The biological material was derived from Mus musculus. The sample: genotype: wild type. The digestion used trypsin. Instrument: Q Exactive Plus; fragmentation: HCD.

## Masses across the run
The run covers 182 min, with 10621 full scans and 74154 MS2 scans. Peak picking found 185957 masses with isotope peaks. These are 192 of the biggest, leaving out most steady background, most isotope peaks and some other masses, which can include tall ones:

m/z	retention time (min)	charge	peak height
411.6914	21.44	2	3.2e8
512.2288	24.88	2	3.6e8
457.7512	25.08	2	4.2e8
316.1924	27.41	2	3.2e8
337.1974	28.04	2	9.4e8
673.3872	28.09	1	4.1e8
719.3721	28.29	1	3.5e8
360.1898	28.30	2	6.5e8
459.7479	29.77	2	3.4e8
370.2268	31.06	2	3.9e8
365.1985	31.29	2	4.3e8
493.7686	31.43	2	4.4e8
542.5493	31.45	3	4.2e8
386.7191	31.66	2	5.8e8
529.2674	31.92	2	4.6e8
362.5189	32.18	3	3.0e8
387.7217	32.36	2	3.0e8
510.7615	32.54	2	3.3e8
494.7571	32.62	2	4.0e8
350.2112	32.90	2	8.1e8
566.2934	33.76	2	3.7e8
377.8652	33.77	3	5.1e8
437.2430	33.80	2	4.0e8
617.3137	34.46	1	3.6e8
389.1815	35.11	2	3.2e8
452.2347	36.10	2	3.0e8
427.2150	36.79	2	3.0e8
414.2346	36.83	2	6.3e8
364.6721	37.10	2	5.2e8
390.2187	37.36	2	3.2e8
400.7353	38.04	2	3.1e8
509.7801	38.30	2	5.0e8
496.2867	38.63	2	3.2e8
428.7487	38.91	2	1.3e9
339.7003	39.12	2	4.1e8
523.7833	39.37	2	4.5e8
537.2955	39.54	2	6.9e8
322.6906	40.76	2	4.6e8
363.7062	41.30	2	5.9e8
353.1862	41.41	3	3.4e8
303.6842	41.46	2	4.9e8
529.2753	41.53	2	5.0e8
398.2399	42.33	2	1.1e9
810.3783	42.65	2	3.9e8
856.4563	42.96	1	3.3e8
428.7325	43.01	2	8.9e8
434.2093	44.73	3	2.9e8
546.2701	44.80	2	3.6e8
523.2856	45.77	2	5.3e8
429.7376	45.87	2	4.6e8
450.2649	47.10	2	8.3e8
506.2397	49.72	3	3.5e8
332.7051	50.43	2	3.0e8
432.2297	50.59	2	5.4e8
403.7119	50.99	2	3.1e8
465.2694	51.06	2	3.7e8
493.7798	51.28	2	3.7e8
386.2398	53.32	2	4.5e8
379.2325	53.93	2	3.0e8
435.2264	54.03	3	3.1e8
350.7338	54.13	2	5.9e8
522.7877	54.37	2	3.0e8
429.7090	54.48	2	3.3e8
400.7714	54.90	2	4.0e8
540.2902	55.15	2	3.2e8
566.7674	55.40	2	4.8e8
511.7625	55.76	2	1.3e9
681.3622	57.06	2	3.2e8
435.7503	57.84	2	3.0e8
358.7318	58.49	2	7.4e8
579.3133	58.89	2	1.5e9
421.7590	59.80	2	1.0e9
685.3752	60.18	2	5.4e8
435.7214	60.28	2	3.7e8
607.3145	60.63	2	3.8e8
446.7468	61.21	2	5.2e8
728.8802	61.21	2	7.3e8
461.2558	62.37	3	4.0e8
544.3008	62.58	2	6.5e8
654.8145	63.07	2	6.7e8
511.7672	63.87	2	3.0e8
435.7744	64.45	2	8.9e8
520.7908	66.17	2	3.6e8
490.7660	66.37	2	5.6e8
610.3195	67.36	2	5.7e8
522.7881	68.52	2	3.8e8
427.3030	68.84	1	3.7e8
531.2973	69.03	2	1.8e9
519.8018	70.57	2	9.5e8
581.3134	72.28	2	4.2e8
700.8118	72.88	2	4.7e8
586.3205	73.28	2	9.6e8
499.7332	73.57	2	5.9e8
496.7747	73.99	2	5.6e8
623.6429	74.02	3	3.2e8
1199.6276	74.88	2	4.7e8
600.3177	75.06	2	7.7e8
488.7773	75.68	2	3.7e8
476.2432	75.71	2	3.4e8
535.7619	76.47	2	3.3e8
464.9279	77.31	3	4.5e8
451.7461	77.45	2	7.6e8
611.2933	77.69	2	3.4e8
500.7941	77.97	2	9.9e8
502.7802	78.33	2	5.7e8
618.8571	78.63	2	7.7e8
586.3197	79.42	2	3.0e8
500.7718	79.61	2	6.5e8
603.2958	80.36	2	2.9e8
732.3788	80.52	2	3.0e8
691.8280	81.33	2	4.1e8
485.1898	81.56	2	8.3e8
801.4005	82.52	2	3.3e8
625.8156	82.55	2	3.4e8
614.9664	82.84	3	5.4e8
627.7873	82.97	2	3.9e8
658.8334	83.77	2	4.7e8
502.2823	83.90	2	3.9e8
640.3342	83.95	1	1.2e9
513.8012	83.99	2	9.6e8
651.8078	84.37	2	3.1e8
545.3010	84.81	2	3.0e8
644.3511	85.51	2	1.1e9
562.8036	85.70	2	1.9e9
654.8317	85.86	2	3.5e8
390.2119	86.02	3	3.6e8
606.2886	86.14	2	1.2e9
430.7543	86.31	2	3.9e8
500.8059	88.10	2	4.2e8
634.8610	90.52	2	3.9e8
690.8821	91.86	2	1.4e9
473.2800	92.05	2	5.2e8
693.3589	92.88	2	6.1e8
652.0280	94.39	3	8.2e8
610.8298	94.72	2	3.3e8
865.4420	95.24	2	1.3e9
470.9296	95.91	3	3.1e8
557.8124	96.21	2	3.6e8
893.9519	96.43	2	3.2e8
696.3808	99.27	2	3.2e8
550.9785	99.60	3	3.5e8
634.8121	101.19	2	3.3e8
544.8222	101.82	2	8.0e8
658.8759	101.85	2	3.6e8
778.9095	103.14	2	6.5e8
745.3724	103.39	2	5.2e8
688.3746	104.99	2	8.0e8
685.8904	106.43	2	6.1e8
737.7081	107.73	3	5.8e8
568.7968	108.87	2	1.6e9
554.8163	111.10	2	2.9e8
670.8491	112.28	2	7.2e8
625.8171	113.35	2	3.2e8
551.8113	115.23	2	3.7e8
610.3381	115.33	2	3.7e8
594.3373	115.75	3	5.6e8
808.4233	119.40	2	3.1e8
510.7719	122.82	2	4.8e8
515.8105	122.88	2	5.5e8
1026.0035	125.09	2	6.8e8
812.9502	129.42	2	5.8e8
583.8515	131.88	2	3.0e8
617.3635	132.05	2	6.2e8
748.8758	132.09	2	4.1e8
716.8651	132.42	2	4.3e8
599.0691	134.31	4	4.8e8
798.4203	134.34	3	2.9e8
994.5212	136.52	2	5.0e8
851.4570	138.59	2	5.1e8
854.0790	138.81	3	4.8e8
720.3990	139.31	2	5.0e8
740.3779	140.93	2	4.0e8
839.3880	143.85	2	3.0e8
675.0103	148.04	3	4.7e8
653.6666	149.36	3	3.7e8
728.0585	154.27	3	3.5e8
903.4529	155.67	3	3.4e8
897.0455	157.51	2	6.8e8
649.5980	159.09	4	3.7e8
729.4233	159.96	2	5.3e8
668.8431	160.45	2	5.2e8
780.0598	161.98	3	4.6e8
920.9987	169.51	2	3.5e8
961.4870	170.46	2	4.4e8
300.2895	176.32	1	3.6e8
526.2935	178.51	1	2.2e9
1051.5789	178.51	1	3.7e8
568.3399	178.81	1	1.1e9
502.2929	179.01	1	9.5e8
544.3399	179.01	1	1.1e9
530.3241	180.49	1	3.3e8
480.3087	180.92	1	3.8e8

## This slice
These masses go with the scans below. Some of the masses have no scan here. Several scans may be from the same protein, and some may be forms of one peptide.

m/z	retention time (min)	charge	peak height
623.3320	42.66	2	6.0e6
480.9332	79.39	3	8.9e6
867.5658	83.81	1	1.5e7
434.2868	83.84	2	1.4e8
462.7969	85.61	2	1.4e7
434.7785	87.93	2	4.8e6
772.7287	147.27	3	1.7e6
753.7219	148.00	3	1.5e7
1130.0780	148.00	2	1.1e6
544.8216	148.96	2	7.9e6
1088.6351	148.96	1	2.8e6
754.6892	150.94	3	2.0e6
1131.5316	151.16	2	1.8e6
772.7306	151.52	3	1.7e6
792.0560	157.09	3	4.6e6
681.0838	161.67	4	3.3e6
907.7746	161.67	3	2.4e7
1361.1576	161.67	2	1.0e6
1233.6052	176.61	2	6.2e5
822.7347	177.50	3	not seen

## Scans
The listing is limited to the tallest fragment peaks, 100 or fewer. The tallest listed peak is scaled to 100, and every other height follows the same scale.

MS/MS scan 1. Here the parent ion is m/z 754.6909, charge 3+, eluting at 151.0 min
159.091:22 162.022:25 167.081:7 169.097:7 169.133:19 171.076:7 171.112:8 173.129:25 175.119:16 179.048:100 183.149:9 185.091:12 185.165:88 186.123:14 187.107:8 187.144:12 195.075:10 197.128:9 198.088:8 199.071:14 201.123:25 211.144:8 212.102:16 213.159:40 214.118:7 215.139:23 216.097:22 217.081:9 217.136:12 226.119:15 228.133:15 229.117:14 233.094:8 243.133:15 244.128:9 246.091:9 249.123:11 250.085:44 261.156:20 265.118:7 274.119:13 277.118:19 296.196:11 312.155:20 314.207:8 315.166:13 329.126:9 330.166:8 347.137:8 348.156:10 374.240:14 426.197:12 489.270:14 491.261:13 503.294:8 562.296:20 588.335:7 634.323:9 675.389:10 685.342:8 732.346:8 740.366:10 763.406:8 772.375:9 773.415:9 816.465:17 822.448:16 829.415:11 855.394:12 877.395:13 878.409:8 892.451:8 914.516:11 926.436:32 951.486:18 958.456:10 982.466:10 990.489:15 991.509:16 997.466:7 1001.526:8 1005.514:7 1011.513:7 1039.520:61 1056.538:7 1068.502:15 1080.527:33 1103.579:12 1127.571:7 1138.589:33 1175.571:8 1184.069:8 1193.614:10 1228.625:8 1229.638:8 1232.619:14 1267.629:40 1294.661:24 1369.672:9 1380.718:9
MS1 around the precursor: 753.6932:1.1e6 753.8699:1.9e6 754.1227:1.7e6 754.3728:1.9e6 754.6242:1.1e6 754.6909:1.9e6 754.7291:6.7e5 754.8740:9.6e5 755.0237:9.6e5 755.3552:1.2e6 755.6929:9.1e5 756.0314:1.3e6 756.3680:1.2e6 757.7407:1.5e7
Sequence: FEALAAHDALVELSGAMNTAAC[Carbamidomethyl]
Confidence: very high
Protein: Fumarate hydratase, mitochondrial (Fh, P97807)
Peak labels: y1 179.048; y2 250.085; b2 277.118; b3 348.156; b7 740.366; b8 855.394; b9 926.436; b10 1039.520; b11 1138.589; b12 1267.629; b12++ 634.323; b13 1380.718; a2 249.123; int SGA-H2O 198.088; int SGA 216.097; int TAA-H2O 226.119; int TAA 244.128; int ELS-H2O 312.155; int MNT-H2O 329.126; int ELS 330.166; int MNT 347.137

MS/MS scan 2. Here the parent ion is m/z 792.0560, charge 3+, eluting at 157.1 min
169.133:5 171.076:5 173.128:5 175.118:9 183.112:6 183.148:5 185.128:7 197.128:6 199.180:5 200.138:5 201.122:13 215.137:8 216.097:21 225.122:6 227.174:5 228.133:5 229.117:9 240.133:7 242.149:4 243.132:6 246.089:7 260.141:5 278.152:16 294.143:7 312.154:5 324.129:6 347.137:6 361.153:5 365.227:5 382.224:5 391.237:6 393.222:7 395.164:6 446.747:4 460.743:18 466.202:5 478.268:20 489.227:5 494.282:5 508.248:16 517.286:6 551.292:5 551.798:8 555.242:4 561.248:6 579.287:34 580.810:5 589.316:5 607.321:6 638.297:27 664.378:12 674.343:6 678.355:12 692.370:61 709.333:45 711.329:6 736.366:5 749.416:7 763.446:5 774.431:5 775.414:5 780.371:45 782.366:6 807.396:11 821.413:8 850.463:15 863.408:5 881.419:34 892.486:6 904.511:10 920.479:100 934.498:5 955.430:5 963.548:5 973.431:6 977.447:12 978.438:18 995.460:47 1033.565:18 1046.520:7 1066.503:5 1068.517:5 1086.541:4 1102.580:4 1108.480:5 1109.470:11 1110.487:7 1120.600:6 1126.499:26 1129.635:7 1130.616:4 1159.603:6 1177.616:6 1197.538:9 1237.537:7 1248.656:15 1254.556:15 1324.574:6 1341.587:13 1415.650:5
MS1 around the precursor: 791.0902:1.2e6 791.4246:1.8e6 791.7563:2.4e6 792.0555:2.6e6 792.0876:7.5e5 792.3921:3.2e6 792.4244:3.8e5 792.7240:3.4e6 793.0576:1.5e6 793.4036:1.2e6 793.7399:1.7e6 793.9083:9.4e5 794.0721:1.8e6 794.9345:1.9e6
Sequence: LAAHDALVELSGAMNTAAC[Carbamidomethyl]SLMK
Confidence: very high
Protein: Fumarate hydratase, mitochondrial (Fh, P97807)
Peak labels: y2 278.152; y3 391.237; y4 478.268; y5 638.297; y6 709.333; y7 780.371; y8 881.419; y9 995.460; y10 1126.499; y11 1197.538; y12 1254.556; y13 1341.587; b2 185.128; b4 393.222; b5 508.248; b6 579.287; b7 692.370; b9 920.479; b9++ 460.743; b10 1033.565; b10++ 517.286; b11 1120.600; b12 1177.616; b12++ 589.316; b13 1248.656; y2-H2O 260.141; y8-H2O 863.408; y9-H2O 977.447; y9-NH3 978.438; y9-H2O++ 489.227; y10-H2O 1108.480; y10-NH3 1109.470; y10-NH3++ 555.242; y12-NH3 1237.537; y13-NH3 1324.574; b11-H2O 1102.580; b11-H2O++ 551.798; b12-H2O 1159.603; a4 365.227; a6 551.292; a7 664.378; a9 892.486; int LS-CO 173.128; int LS-H2O 183.112; int LS 201.122; int EL-CO 215.137; int NT 216.097; int EL-H2O 225.122; int VE 229.117; int EL 243.132; int MN 246.089; int AHD 324.129; int MNT 347.137; int C[Carbamidomethyl]SL 361.153; int AAHD 395.164

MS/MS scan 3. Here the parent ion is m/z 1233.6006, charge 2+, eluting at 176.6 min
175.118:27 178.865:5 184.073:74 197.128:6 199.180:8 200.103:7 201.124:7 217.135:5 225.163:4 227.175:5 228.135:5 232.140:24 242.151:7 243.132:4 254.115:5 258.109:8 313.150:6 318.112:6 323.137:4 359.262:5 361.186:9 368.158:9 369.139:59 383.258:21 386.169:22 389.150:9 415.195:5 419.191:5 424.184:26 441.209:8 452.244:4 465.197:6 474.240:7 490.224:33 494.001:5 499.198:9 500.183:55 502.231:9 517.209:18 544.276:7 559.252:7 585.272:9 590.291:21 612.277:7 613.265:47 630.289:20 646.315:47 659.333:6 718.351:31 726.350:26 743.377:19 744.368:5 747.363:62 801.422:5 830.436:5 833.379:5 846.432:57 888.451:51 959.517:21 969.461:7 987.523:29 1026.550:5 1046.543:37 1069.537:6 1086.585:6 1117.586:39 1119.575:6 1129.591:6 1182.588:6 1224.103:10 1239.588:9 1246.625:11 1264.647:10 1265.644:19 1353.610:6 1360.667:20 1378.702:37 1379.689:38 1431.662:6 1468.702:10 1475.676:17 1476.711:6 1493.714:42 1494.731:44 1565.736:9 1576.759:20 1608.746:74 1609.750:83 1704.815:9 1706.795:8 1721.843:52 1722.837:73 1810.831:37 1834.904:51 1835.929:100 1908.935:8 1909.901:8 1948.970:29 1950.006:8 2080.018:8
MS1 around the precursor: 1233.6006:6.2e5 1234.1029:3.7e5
Sequence: LLGDASVSFTDNC[Carbamidomethyl]VVGIQANTER
Confidence: very high
Protein: Fumarate hydratase, mitochondrial (Fh, P97807)
Peak labels: y1 175.118; y5 590.291; y6 718.351; y8 888.451; y9 987.523; y10 1086.585; y11 1246.625; y12 1360.667; y13 1475.676; y14 1576.759; y16 1810.831; y17 1909.901; b2 227.175; y4-NH3 502.231; y15-NH3 1706.795; b5-H2O 452.244; a2 199.180

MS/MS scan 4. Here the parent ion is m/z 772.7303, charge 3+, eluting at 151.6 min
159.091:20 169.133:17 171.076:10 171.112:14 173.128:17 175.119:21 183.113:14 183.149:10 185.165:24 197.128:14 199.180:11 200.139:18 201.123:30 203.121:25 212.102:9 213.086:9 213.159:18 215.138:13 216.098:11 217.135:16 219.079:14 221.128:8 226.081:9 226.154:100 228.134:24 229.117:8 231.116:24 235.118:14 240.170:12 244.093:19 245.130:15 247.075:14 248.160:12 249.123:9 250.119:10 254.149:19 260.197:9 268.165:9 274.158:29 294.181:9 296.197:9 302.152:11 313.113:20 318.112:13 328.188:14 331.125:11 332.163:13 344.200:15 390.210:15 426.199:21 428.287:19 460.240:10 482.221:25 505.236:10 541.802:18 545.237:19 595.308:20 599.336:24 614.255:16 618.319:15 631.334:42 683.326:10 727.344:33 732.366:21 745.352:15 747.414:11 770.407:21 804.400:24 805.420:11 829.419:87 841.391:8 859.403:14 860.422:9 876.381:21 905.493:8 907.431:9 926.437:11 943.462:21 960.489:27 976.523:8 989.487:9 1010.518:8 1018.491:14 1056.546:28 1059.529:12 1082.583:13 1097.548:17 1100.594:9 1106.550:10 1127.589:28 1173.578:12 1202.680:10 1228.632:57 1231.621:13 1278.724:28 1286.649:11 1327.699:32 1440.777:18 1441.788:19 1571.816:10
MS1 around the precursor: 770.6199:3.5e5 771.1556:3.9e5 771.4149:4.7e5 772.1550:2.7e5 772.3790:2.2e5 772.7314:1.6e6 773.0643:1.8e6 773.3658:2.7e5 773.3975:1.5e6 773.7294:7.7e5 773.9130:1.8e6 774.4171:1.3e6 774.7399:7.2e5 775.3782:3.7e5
Sequence: [Carbamidomethyl]-LMNESLMLVTALNPHIGYDK
Confidence: high
Protein: Fumarate hydratase, mitochondrial (Fh, P97807)
Peak labels: y4 482.221; y5 595.308; y6 732.366; y7 829.419; y8 943.462; y9 1056.546; y10 1127.589; y11 1228.632; y12 1327.699; y13 1440.777; y14 1571.816; b1 171.112; b2 302.152; b4 545.237; b6 745.352; b8 989.487; y8-NH3 926.437; b5-H2O 614.255; b6-H2O 727.344; a2 274.158; int NES-H2O 313.113; int NES 331.125; int SLM 332.163; int MLV 344.200; y13 M+1 1441.788

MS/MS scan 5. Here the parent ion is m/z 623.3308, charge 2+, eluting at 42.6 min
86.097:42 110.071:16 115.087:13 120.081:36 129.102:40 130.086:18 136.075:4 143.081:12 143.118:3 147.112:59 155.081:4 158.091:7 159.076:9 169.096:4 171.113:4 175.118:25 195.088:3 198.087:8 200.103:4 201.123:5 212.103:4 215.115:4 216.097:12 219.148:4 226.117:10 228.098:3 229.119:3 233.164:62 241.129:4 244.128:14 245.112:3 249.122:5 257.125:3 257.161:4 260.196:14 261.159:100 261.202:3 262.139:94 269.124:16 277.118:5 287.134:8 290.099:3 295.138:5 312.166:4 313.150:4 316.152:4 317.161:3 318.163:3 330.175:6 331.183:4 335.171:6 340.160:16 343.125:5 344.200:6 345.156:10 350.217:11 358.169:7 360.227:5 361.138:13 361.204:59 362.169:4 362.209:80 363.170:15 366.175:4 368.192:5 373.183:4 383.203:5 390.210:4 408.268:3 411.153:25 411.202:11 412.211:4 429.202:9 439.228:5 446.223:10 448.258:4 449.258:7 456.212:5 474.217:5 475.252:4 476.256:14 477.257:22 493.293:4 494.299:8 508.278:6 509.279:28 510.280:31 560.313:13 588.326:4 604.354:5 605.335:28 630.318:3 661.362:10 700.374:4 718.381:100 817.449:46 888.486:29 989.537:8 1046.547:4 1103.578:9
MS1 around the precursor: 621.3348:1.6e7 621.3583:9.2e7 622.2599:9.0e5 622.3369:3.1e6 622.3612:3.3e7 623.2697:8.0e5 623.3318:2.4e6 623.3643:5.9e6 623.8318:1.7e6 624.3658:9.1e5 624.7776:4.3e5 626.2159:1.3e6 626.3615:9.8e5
Sequence: AAGGTAVGTGLNTR
Confidence: very high
Protein: Fumarate hydratase, mitochondrial (Fh, P97807)
Peak labels: y1 175.118; y3 390.210; y5 560.313; y6 661.362; y7 718.381; y8 817.449; y9 888.486; y10 989.537; y11 1046.547; y12 1103.578; b2 143.081; b3 200.103; b4 257.125; b5 358.169; b6 429.202; y1-NH3 158.091; y3-NH3 373.183; y7-H2O 700.374; b5-H2O 340.160; b6-H2O 411.202; a2 115.087; a5 330.175; int GGT-H2O 198.087; int GGT 216.097; int AGGT 287.134; L/I immonium 86.097

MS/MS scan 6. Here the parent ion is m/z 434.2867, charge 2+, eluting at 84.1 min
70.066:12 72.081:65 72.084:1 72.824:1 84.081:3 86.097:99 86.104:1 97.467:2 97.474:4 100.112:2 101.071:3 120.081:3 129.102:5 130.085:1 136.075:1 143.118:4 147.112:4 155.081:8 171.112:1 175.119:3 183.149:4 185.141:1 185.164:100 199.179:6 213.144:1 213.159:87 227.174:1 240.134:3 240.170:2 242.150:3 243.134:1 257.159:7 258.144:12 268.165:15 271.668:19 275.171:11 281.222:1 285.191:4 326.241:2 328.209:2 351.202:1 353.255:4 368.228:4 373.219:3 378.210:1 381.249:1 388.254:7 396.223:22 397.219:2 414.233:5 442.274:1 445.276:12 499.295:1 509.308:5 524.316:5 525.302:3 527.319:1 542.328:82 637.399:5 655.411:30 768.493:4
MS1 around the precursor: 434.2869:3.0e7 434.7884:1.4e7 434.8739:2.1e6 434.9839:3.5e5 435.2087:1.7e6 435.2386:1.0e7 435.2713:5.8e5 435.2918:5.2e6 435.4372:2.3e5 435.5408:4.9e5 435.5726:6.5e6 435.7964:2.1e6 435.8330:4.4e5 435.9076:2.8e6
Sequence: VLLPGLQK
Confidence: very high
Protein: Fumarate hydratase, mitochondrial (Fh, P97807)
Peak labels: y1 147.112; y2 275.171; y3 388.254; y4 445.276; y5 542.328; y5++ 271.668; y6 655.411; y6++ 328.209; y7 768.493; b2 213.159; b3 326.241; y1-H2O 129.102; y1-NH3 130.085; y2-H2O 257.159; y2-NH3 258.144; y5-NH3 525.302; a2 185.164; int GL-CO 143.118; int PG 155.081; int GL 171.112; int LL-CO 199.179; int LL 227.174; int LQ 242.150; int LPG 268.165; int LLPG 381.249; int PGLQ 396.223; P immonium 70.066; V immonium 72.081; K-NH3 immonium 84.081; L/I immonium 86.097; Q immonium 101.071

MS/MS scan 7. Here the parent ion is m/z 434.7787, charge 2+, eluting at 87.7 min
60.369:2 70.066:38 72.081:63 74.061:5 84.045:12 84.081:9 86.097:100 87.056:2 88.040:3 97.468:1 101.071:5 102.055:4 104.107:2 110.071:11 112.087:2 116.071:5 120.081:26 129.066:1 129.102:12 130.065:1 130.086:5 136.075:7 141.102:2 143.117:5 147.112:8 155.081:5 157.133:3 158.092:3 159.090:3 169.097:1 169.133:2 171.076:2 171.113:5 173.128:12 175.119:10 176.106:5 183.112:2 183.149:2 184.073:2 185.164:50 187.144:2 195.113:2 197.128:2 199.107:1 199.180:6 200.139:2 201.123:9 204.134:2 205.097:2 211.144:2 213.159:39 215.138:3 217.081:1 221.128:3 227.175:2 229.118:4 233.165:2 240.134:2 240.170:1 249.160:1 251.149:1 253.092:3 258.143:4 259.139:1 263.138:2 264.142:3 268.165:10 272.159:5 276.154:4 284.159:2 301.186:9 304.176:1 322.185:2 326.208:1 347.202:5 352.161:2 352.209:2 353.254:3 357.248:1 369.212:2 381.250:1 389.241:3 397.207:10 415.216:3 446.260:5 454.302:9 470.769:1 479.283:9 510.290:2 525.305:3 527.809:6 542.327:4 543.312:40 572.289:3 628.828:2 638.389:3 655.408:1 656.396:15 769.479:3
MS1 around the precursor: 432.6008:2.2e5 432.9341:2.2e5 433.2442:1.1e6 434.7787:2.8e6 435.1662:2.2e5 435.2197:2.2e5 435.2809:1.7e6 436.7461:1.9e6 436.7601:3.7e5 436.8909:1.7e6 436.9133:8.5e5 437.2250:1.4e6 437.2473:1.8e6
Relative to scan 6, the neutral mass is about 0.98 Da heavier. Recurring here: that scan's b2 and y1. Shifted by that mass, divided by the ion's charge: scan 6's y2 to 276.154, y3 to 389.241, y4 to 446.260, y5 to 543.312, y5++ to 272.159.
Sequence: VLLPGLQ[Deamidated]K
Confidence: very high
Protein: Fumarate hydratase, mitochondrial (Fh, P97807)
Peak labels: y1 147.112; y2 276.154; y3 389.241; y4 446.260; y5 543.312; y5++ 272.159; y6 656.396; y7 769.479; b2 213.159; y1-H2O 129.102; y1-NH3 130.086; y2-H2O 258.143; a2 185.164; int GL-CO 143.117; int PG 155.081; int GL 171.113; int LP-CO 183.149; int LL-CO 199.180; int LP 211.144; int LL 227.175; int LPG 268.165; int LLPG 381.250; int PGLQ[Deamidated] 397.207; P immonium 70.066; V immonium 72.081; K-NH3 immonium 84.081; L/I immonium 86.097

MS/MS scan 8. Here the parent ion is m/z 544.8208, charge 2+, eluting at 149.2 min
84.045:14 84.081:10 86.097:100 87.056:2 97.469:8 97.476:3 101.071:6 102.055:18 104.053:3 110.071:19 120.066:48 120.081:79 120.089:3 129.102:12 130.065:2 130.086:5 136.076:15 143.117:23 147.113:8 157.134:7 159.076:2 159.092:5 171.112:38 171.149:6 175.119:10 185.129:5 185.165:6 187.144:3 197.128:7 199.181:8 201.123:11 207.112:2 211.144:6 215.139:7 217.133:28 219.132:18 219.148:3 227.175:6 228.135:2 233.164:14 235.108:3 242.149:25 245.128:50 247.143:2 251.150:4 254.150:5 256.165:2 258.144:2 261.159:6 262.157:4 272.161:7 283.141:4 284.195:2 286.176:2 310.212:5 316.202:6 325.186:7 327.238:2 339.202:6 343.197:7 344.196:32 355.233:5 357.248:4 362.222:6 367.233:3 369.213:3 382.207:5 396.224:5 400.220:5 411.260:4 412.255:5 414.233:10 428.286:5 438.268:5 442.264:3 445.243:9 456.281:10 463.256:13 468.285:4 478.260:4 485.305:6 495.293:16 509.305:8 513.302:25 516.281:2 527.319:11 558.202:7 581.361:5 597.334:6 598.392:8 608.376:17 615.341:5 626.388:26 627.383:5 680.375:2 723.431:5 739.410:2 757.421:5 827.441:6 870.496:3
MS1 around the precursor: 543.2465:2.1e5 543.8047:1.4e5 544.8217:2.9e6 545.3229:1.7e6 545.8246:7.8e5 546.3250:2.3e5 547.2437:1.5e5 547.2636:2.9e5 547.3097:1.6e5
Sequence: VAALTGLPFVT
Confidence: very high
Protein: Fumarate hydratase, mitochondrial (Fh, P97807)
Peak labels: y1 120.066; y2 219.132; y4 463.256; b2 171.112; b3 242.149; b4 355.233; b5 456.281; b6 513.302; b7 626.388; b8 723.431; b9 870.496; y1-H2O 102.055; y2-H2O 201.123; y4-H2O 445.243; y6-H2O 615.341; b5-H2O 438.268; b6-H2O 495.293; b7-H2O 608.376; a2 143.117; a4 327.238; a5 428.286; a6 485.305; a7 598.392; int AL-CO 157.134; int TG 159.076; int AL 185.129; int LT-CO 187.144; int LT-H2O 197.128; int LP 211.144; int LT 215.139; int PF-CO 217.133; int FV-CO 219.148; int PF 245.128; int FV 247.143; int LTG-H2O 254.150; int AAL 256.165; int LTG 272.161; int ALT 286.176; int ALTG 343.197; int PFV 344.196; int TGLP 369.213; L/I immonium 86.097; F immonium 120.081

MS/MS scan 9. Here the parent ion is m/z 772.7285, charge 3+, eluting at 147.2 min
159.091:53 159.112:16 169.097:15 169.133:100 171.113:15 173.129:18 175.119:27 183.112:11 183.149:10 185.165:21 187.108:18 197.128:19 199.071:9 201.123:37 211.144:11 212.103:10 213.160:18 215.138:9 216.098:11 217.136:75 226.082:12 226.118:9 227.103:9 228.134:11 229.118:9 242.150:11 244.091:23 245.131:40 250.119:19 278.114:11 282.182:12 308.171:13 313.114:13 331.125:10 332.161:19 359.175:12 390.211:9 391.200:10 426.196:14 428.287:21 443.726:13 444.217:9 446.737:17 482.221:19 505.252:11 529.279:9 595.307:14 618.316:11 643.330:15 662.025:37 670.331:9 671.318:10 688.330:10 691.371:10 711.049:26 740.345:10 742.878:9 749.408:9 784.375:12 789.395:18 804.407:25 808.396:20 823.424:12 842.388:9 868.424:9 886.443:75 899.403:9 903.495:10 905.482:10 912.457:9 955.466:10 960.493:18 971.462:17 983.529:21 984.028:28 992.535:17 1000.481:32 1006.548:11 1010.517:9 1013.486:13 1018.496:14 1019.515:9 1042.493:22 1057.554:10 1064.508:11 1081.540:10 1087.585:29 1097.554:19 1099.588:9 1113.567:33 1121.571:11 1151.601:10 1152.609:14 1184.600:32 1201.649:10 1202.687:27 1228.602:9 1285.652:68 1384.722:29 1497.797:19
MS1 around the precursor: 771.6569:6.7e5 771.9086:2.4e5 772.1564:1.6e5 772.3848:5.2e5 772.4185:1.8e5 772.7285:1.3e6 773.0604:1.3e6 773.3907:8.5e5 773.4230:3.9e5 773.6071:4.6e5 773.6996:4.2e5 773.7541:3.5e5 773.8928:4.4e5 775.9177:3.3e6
Sequence: LMNESLMLVTALNPH[Carbamidomethyl]IGYDK
Confidence: high
Protein: Fumarate hydratase, mitochondrial (Fh, P97807)
Peak labels: y4 482.221; y5 595.307; y6 789.395; y7 886.443; y7++ 443.726; y8 1000.481; y9 1113.567; y10 1184.600; y11 1285.652; y11++ 643.330; y12 1384.722; y13 1497.797; y13++ 749.408; b2 245.131; b3 359.175; b6 688.330; y7-H2O 868.424; b6-H2O 670.331; b18-NH3++ 1019.515; a2 217.136; int NES-H2O 313.114; int NES 331.125; int SLM 332.161

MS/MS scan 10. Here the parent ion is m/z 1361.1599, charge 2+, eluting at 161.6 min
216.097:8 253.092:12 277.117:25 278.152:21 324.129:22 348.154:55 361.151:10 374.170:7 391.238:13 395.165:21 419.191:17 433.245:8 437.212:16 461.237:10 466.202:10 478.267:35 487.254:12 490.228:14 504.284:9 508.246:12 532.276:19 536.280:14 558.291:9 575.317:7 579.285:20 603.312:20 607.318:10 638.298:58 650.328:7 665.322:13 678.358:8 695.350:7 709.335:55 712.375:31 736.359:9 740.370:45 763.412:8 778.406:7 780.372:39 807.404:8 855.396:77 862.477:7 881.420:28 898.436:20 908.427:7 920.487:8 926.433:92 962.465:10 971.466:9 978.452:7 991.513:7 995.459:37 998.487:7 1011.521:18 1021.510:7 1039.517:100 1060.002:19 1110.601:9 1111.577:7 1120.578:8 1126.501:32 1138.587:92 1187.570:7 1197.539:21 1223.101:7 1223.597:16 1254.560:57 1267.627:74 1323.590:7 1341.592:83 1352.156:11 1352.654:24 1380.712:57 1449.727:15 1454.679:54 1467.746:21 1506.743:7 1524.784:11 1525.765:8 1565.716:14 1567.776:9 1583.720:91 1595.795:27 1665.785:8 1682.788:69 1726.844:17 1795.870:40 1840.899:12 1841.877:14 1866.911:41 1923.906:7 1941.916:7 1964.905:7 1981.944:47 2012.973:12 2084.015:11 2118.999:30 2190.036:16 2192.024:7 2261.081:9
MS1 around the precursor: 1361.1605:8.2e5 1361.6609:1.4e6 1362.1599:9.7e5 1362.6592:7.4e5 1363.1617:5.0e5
Against scan 2, this peptide measures about 347.16 Da heavier. Shared peaks include scan 2's y6, y7, y8, y9, y10, y11, y12 and y13. Moved by the same mass: scan 2's b2 to 532.276 (b5 here), b4 to 740.370 (b7 here), b5 to 855.396 (b8 here), b6 to 926.433 (b9 here), b7 to 1039.517 (b10 here).
Sequence: FEALAAHDALVELSGAMNTAAC[Carbamidomethyl]SLMK
Confidence: very high
Protein: Fumarate hydratase, mitochondrial (Fh, P97807)
Peak labels: y2 278.152; y3 391.238; y4 478.267; y5 638.298; y6 709.335; y7 780.372; y8 881.420; y9 995.459; y10 1126.501; y11 1197.539; y12 1254.560; y13 1341.592; y14 1454.679; y15 1583.720; y16 1682.788; y17 1795.870; y17++ 898.436; y18 1866.911; y19 1981.944; y20 2118.999; y20++ 1060.002; y21 2190.036; y22 2261.081; y23++ 1187.570; y24++ 1223.101; b2 277.117; b3 348.154; b4 461.237; b5 532.276; b6 603.312; b7 740.370; b8 855.396; b9 926.433; b10 1039.517; b11 1138.587; b12 1267.627; b13 1380.712; b14 1467.746; b16 1595.795; b17 1726.844; b18 1840.899; b19 1941.916; b19++ 971.466; b20 2012.973; b21 2084.015; y13-H2O 1323.590; y15-H2O 1565.716; y19-NH3 1964.905; b9-H2O 908.427; b10-H2O 1021.510; b11-H2O 1120.578; b14-H2O 1449.727; b15-H2O 1506.743; b19-H2O 1923.906; b19-H2O++ 962.465; a4 433.245; a5 504.284; a6 575.317; a7 712.375; a10 1011.521; precursor-H2O++ 1352.156; int NT 216.097; int HD 253.092; int AHD 324.129; int C[Carbamidomethyl]SL 361.151; int AAHD 395.165; int HDAL 437.212; y24++ M+1 1223.597; precursor-H2O++ M+1 1352.654

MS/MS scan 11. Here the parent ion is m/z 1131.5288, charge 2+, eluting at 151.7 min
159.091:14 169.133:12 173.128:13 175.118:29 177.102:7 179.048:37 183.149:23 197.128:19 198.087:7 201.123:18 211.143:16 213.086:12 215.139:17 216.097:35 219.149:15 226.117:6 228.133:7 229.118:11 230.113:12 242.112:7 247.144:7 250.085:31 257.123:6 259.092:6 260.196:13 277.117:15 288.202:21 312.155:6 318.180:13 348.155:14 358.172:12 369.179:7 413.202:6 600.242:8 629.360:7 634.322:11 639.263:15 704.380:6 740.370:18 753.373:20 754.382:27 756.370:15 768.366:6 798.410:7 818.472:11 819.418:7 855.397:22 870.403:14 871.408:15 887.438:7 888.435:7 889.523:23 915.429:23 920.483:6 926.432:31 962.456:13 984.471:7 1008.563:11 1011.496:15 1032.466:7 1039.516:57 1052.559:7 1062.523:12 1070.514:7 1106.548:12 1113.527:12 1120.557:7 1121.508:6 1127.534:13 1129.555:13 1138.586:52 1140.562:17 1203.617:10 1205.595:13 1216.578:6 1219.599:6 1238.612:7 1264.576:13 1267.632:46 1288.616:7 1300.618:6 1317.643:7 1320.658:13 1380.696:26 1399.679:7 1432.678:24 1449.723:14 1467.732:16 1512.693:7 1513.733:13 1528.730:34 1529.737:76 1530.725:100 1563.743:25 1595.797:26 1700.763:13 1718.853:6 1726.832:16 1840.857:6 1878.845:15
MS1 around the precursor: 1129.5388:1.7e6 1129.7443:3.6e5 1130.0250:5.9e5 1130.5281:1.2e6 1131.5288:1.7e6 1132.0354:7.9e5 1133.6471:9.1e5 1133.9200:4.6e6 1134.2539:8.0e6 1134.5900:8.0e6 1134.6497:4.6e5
Same neutral mass as scan 1, in a different charge state. Recurring here: scan 1's b9, b10, b11, b12, b12++, b13, y1 and y2.
Sequence: FEALAAHDALVELSGAMNTAAC[Carbamidomethyl]
Confidence: very high
Protein: Fumarate hydratase, mitochondrial (Fh, P97807)
Peak labels: y1 179.048; y2 250.085; b2 277.117; b3 348.155; b7 740.370; b8 855.397; b9 926.432; b10 1039.516; b11 1138.586; b12 1267.632; b12++ 634.322; b13 1380.696; b14 1467.732; b16 1595.797; b16++ 798.410; b17 1726.832; b18 1840.857; y20-H2O++ 984.471; b11-H2O 1120.557; b14-H2O 1449.723; b19-H2O++ 962.456; int SGA-H2O 198.087; int SGA 216.097; int NTAA 358.172

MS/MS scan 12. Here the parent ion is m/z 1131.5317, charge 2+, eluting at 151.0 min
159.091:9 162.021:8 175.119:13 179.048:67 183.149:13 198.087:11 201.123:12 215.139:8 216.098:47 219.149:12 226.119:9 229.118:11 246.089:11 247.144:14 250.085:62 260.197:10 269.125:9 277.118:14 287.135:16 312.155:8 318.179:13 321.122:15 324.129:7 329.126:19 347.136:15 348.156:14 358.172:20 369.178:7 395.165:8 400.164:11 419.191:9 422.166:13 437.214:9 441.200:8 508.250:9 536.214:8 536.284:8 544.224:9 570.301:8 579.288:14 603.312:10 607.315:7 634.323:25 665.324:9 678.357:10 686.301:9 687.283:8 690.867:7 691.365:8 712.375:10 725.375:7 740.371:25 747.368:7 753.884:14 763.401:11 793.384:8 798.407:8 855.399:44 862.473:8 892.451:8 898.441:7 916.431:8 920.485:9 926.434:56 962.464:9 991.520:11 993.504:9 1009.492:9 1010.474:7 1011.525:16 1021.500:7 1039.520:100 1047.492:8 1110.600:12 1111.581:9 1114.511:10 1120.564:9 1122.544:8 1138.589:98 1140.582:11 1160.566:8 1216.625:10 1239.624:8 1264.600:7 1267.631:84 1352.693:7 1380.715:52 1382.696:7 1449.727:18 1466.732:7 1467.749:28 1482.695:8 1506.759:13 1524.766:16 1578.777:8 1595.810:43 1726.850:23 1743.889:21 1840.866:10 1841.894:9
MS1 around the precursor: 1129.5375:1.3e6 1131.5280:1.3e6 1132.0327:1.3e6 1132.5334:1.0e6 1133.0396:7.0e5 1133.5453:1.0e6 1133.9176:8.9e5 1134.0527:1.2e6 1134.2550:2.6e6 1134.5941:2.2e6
Same neutral mass as scan 1, at another charge and at about the same time. Recurring here: scan 1's b9, b10, b11, b12, b12++, b13, y1 and y2.
Sequence: FEALAAHDALVELSGAMNTAAC[Carbamidomethyl]
Confidence: very high
Protein: Fumarate hydratase, mitochondrial (Fh, P97807)
Peak labels: y1 179.048; y2 250.085; y3 321.122; y4 422.166; y5 536.214; b2 277.118; b3 348.156; b6 603.312; b7 740.371; b8 855.399; b9 926.434; b10 1039.520; b11 1138.589; b12 1267.631; b12++ 634.323; b13 1380.715; b13++ 690.867; b14 1467.749; b15 1524.766; b16 1595.810; b16++ 798.407; b17 1726.850; b10-H2O 1021.500; b14-H2O 1449.727; b14-H2O++ 725.375; b15-H2O 1506.759; b15-H2O++ 753.884; b19-H2O++ 962.464; a7 712.375; a9 898.441; a10 1011.525; a11 1110.600; int NT-H2O 198.087; int LS 201.123; int NT 216.098; int VE 229.118; int MN 246.089; int NTA-H2O 269.125; int NTA 287.135; int AHD 324.129; int MNT-H2O 329.126; int MNT 347.136; int NTAA 358.172; int AAHD 395.165; int HDAL 437.214; b13++ M+1 691.365

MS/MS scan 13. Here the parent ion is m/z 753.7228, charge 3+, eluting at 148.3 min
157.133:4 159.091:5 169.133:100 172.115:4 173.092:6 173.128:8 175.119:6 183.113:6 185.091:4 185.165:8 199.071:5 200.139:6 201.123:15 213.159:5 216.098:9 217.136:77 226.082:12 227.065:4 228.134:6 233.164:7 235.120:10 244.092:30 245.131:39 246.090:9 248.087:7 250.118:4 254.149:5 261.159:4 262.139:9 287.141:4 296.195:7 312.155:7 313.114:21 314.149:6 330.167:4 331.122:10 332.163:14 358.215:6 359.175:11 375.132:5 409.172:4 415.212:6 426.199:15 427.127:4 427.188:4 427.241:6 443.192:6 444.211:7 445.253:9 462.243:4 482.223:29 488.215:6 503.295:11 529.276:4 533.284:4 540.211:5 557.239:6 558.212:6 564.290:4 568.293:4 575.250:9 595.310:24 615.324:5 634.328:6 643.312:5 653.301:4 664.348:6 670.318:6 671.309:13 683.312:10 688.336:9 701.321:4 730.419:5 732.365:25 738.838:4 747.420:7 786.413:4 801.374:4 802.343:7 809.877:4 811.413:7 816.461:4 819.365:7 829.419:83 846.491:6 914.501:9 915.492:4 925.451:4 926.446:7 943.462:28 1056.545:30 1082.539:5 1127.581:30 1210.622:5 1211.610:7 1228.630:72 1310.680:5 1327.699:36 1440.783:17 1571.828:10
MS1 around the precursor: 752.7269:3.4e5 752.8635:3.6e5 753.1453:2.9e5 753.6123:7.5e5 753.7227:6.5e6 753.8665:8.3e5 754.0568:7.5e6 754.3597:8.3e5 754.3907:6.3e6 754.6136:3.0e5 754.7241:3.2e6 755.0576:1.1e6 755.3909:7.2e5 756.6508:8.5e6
Compared with scan 9, this peptide measures about 57.02 Da lighter. Recurring here: that scan's b2, b3, b6, y4 and y5. Moved by the same mass, divided by the ion's charge: that scan's y6 to 732.365, y7 to 829.419, y7++ to 415.212, y8 to 943.462, y9 to 1056.545.
Sequence: LMNESLMLVTALNPHIGYDK
Confidence: very high
Protein: Fumarate hydratase, mitochondrial (Fh, P97807)
Peak labels: y2 262.139; y4 482.223; y5 595.310; y6 732.365; y7 829.419; y7++ 415.212; y8 943.462; y9 1056.545; y10 1127.581; y10++ 564.290; y11 1228.630; y12 1327.699; y12++ 664.348; y13 1440.783; y14 1571.828; y14++ 786.413; y17+++ 634.328; b2 245.131; b3 359.175; b4 488.215; b5 575.250; b6 688.336; b7 819.365; y7-H2O 811.413; y8-H2O 925.451; y11-H2O 1210.622; y11-NH3 1211.610; y12-NH3 1310.680; b5-H2O 557.239; b6-H2O 670.318; b6-NH3 671.309; b7-NH3 802.343; a2 217.136; int TA 173.092; int SL-CO 173.128; int SL-H2O 183.113; int LV-CO 185.165; int LN-CO 200.139; int SL 201.123; int LV 213.159; int NE-CO 216.098; int NE-H2O 226.082; int LN 228.134; int PH 235.120; int NE 244.092; int MN 246.090; int ESL-H2O 312.155; int NES-H2O 313.114; int ESL 330.167; int NES 331.122; int SLM 332.163; int LML 358.215; int MNE 375.132; int NESL 444.211; int LNPH 462.243; int PHIGYD 683.312

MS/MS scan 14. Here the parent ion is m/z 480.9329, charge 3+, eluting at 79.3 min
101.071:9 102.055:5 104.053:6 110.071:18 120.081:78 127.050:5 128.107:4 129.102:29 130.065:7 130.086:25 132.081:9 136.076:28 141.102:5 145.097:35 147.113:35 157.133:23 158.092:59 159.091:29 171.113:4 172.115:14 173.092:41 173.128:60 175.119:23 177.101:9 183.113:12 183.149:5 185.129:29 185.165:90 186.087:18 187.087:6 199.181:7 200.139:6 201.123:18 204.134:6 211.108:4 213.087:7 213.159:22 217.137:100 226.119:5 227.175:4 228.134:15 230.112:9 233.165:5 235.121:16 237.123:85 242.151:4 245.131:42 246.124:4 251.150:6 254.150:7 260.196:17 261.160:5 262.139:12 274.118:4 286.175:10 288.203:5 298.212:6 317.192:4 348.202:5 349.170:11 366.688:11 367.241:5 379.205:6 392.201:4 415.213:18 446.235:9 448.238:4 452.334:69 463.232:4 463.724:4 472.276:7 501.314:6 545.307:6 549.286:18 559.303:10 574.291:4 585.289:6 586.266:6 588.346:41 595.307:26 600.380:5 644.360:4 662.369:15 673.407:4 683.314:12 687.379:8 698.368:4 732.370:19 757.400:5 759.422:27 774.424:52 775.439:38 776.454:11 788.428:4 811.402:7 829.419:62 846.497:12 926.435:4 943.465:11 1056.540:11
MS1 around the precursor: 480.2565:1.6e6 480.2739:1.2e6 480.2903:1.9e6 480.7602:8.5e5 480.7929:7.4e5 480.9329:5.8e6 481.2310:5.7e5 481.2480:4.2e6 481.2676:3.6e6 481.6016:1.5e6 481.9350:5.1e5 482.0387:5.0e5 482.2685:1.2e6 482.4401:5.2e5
Relative to scan 13, the neutral mass is about 818.37 Da lighter. Shared peaks include scan 13's y2, y5, y6, y7, y7++, y8 and y9.
Sequence: LVTALNPHIGYDK
Confidence: very high
Protein: Fumarate hydratase, mitochondrial (Fh, P97807)
Peak labels: y1 147.113; y2 262.139; y5 595.307; y6 732.370; y6++ 366.688; y7 829.419; y7++ 415.213; y8 943.465; y9 1056.540; b2 213.159; y1-H2O 129.102; y1-NH3 130.086; y7-H2O 811.402; y8-NH3 926.435; y8-H2O++ 463.232; y8-NH3++ 463.724; a2 185.165; int TAL 286.175; int PHI 348.202; int PHIGYD 683.314; H immonium 110.071; Y immonium 136.076

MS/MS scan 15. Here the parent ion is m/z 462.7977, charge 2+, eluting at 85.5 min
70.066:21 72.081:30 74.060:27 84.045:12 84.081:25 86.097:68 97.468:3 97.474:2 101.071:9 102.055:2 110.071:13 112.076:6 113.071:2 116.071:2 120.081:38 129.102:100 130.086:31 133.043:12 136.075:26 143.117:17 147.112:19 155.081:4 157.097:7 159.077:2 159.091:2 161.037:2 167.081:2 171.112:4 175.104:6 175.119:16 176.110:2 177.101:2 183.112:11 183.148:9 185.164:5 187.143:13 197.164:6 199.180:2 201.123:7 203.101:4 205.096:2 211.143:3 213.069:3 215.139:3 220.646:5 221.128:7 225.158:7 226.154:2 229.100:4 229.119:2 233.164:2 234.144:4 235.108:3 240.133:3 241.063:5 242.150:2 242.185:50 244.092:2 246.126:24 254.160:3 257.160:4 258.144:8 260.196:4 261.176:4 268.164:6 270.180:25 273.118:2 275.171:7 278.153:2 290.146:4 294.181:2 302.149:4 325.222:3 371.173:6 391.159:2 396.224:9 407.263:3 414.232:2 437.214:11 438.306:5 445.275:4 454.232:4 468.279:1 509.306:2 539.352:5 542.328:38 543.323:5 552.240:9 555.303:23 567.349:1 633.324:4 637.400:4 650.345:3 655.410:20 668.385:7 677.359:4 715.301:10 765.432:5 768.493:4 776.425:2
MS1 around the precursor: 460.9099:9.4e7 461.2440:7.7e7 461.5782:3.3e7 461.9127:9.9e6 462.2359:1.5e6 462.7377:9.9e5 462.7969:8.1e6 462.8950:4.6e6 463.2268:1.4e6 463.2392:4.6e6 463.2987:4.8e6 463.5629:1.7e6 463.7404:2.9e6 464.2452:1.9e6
Compared with scan 6, this peptide measures about 57.02 Da heavier. Shared peaks include scan 6's y1, y2, y4, y5, y6 and y7. Shifted by that mass: scan 6's b2 to 270.180.
Sequence: [Carbamidomethyl]-VLLPGLQK
Confidence: high
Protein: Fumarate hydratase, mitochondrial (Fh, P97807)
Peak labels: y1 147.112; y2 275.171; y4 445.275; y5 542.328; y6 655.410; y7 768.493; b1 157.097; b2 270.180; y1-NH3 130.086; y2-H2O 257.160; y2-NH3 258.144; a1 129.102; a2 242.185; int GL-CO 143.117; int PG 155.081; int GL 171.112; int LP-CO 183.148; int LP 211.143; int LQ 242.150; int LPG 268.164; int PGLQ 396.224; P immonium 70.066; V immonium 72.081; Q-NH3 immonium 84.045; K-NH3 immonium 84.081; L/I immonium 86.097; Q immonium 101.071

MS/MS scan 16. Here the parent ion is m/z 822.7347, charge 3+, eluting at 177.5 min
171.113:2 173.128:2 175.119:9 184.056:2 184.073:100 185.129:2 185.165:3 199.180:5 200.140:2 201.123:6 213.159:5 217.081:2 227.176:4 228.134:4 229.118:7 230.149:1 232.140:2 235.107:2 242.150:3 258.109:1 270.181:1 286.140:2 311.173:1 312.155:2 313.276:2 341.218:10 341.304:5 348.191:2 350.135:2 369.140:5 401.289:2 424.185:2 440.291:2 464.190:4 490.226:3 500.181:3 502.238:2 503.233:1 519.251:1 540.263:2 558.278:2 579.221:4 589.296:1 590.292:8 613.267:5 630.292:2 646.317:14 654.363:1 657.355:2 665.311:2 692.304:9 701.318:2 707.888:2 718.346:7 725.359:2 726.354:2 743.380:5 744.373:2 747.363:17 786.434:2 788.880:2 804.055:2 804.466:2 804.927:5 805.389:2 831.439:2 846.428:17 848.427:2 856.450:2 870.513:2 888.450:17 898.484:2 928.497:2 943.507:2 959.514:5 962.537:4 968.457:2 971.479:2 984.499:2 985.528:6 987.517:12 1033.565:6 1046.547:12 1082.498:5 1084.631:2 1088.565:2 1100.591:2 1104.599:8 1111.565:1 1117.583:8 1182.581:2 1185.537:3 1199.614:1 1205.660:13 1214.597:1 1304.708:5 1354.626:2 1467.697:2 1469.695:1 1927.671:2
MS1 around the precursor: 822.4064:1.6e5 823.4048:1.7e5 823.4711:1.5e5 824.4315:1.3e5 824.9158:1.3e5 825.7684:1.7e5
Same neutral mass as scan 3, at another charge. Recurring here: that scan's b2, y1, y5, y6, y8 and y9.
Sequence: LLGDASVSFTDNC[Carbamidomethyl]VVGIQANTER
Confidence: high
Protein: Fumarate hydratase, mitochondrial (Fh, P97807)
Peak labels: y1 175.119; y4 519.251; y5 590.292; y6 718.346; y7 831.439; y8 888.450; y9 987.517; y14++ 788.880; b2 227.176; b8 743.380; y6-NH3 701.318; a2 199.180

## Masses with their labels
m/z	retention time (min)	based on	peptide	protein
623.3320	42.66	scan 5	AAGGTAVGTGLNTR	Fh
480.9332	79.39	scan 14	LVTALNPHIGYDK	Fh
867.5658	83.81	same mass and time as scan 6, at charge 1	VLLPGLQK	Fh
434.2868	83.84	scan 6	VLLPGLQK	Fh
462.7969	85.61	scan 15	[Carbamidomethyl]-VLLPGLQK	Fh
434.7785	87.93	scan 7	VLLPGLQ[Deamidated]K	Fh
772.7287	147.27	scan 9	LMNESLMLVTALNPH[Carbamidomethyl]IGYDK	Fh
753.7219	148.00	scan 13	LMNESLMLVTALNPHIGYDK	Fh
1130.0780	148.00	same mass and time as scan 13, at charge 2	LMNESLMLVTALNPHIGYDK	Fh
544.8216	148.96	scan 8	VAALTGLPFVT	Fh
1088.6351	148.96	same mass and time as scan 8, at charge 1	VAALTGLPFVT	Fh
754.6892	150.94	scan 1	FEALAAHDALVELSGAMNTAAC[Carbamidomethyl]	Fh
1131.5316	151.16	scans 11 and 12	FEALAAHDALVELSGAMNTAAC[Carbamidomethyl]	Fh
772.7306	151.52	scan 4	[Carbamidomethyl]-LMNESLMLVTALNPHIGYDK	Fh
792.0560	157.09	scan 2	LAAHDALVELSGAMNTAAC[Carbamidomethyl]SLMK	Fh
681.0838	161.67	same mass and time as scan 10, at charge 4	FEALAAHDALVELSGAMNTAAC[Carbamidomethyl]SLMK	Fh
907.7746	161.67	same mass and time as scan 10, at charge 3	FEALAAHDALVELSGAMNTAAC[Carbamidomethyl]SLMK	Fh
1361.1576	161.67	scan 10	FEALAAHDALVELSGAMNTAAC[Carbamidomethyl]SLMK	Fh
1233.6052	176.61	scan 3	LLGDASVSFTDNC[Carbamidomethyl]VVGIQANTER	Fh
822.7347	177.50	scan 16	LLGDASVSFTDNC[Carbamidomethyl]VVGIQANTER	Fh

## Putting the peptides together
- Scans 1, 2, 3, 4, 5, 6, 7, 8, 9, 10, 11, 12, 13, 14, 15 and 16: 9 peptides of Fumarate hydratase, mitochondrial (Fh, P97807). These scans cover residues 203-210, 270-283, 294-304, 309-334, 419-441 and 445-464 of its 507 residues.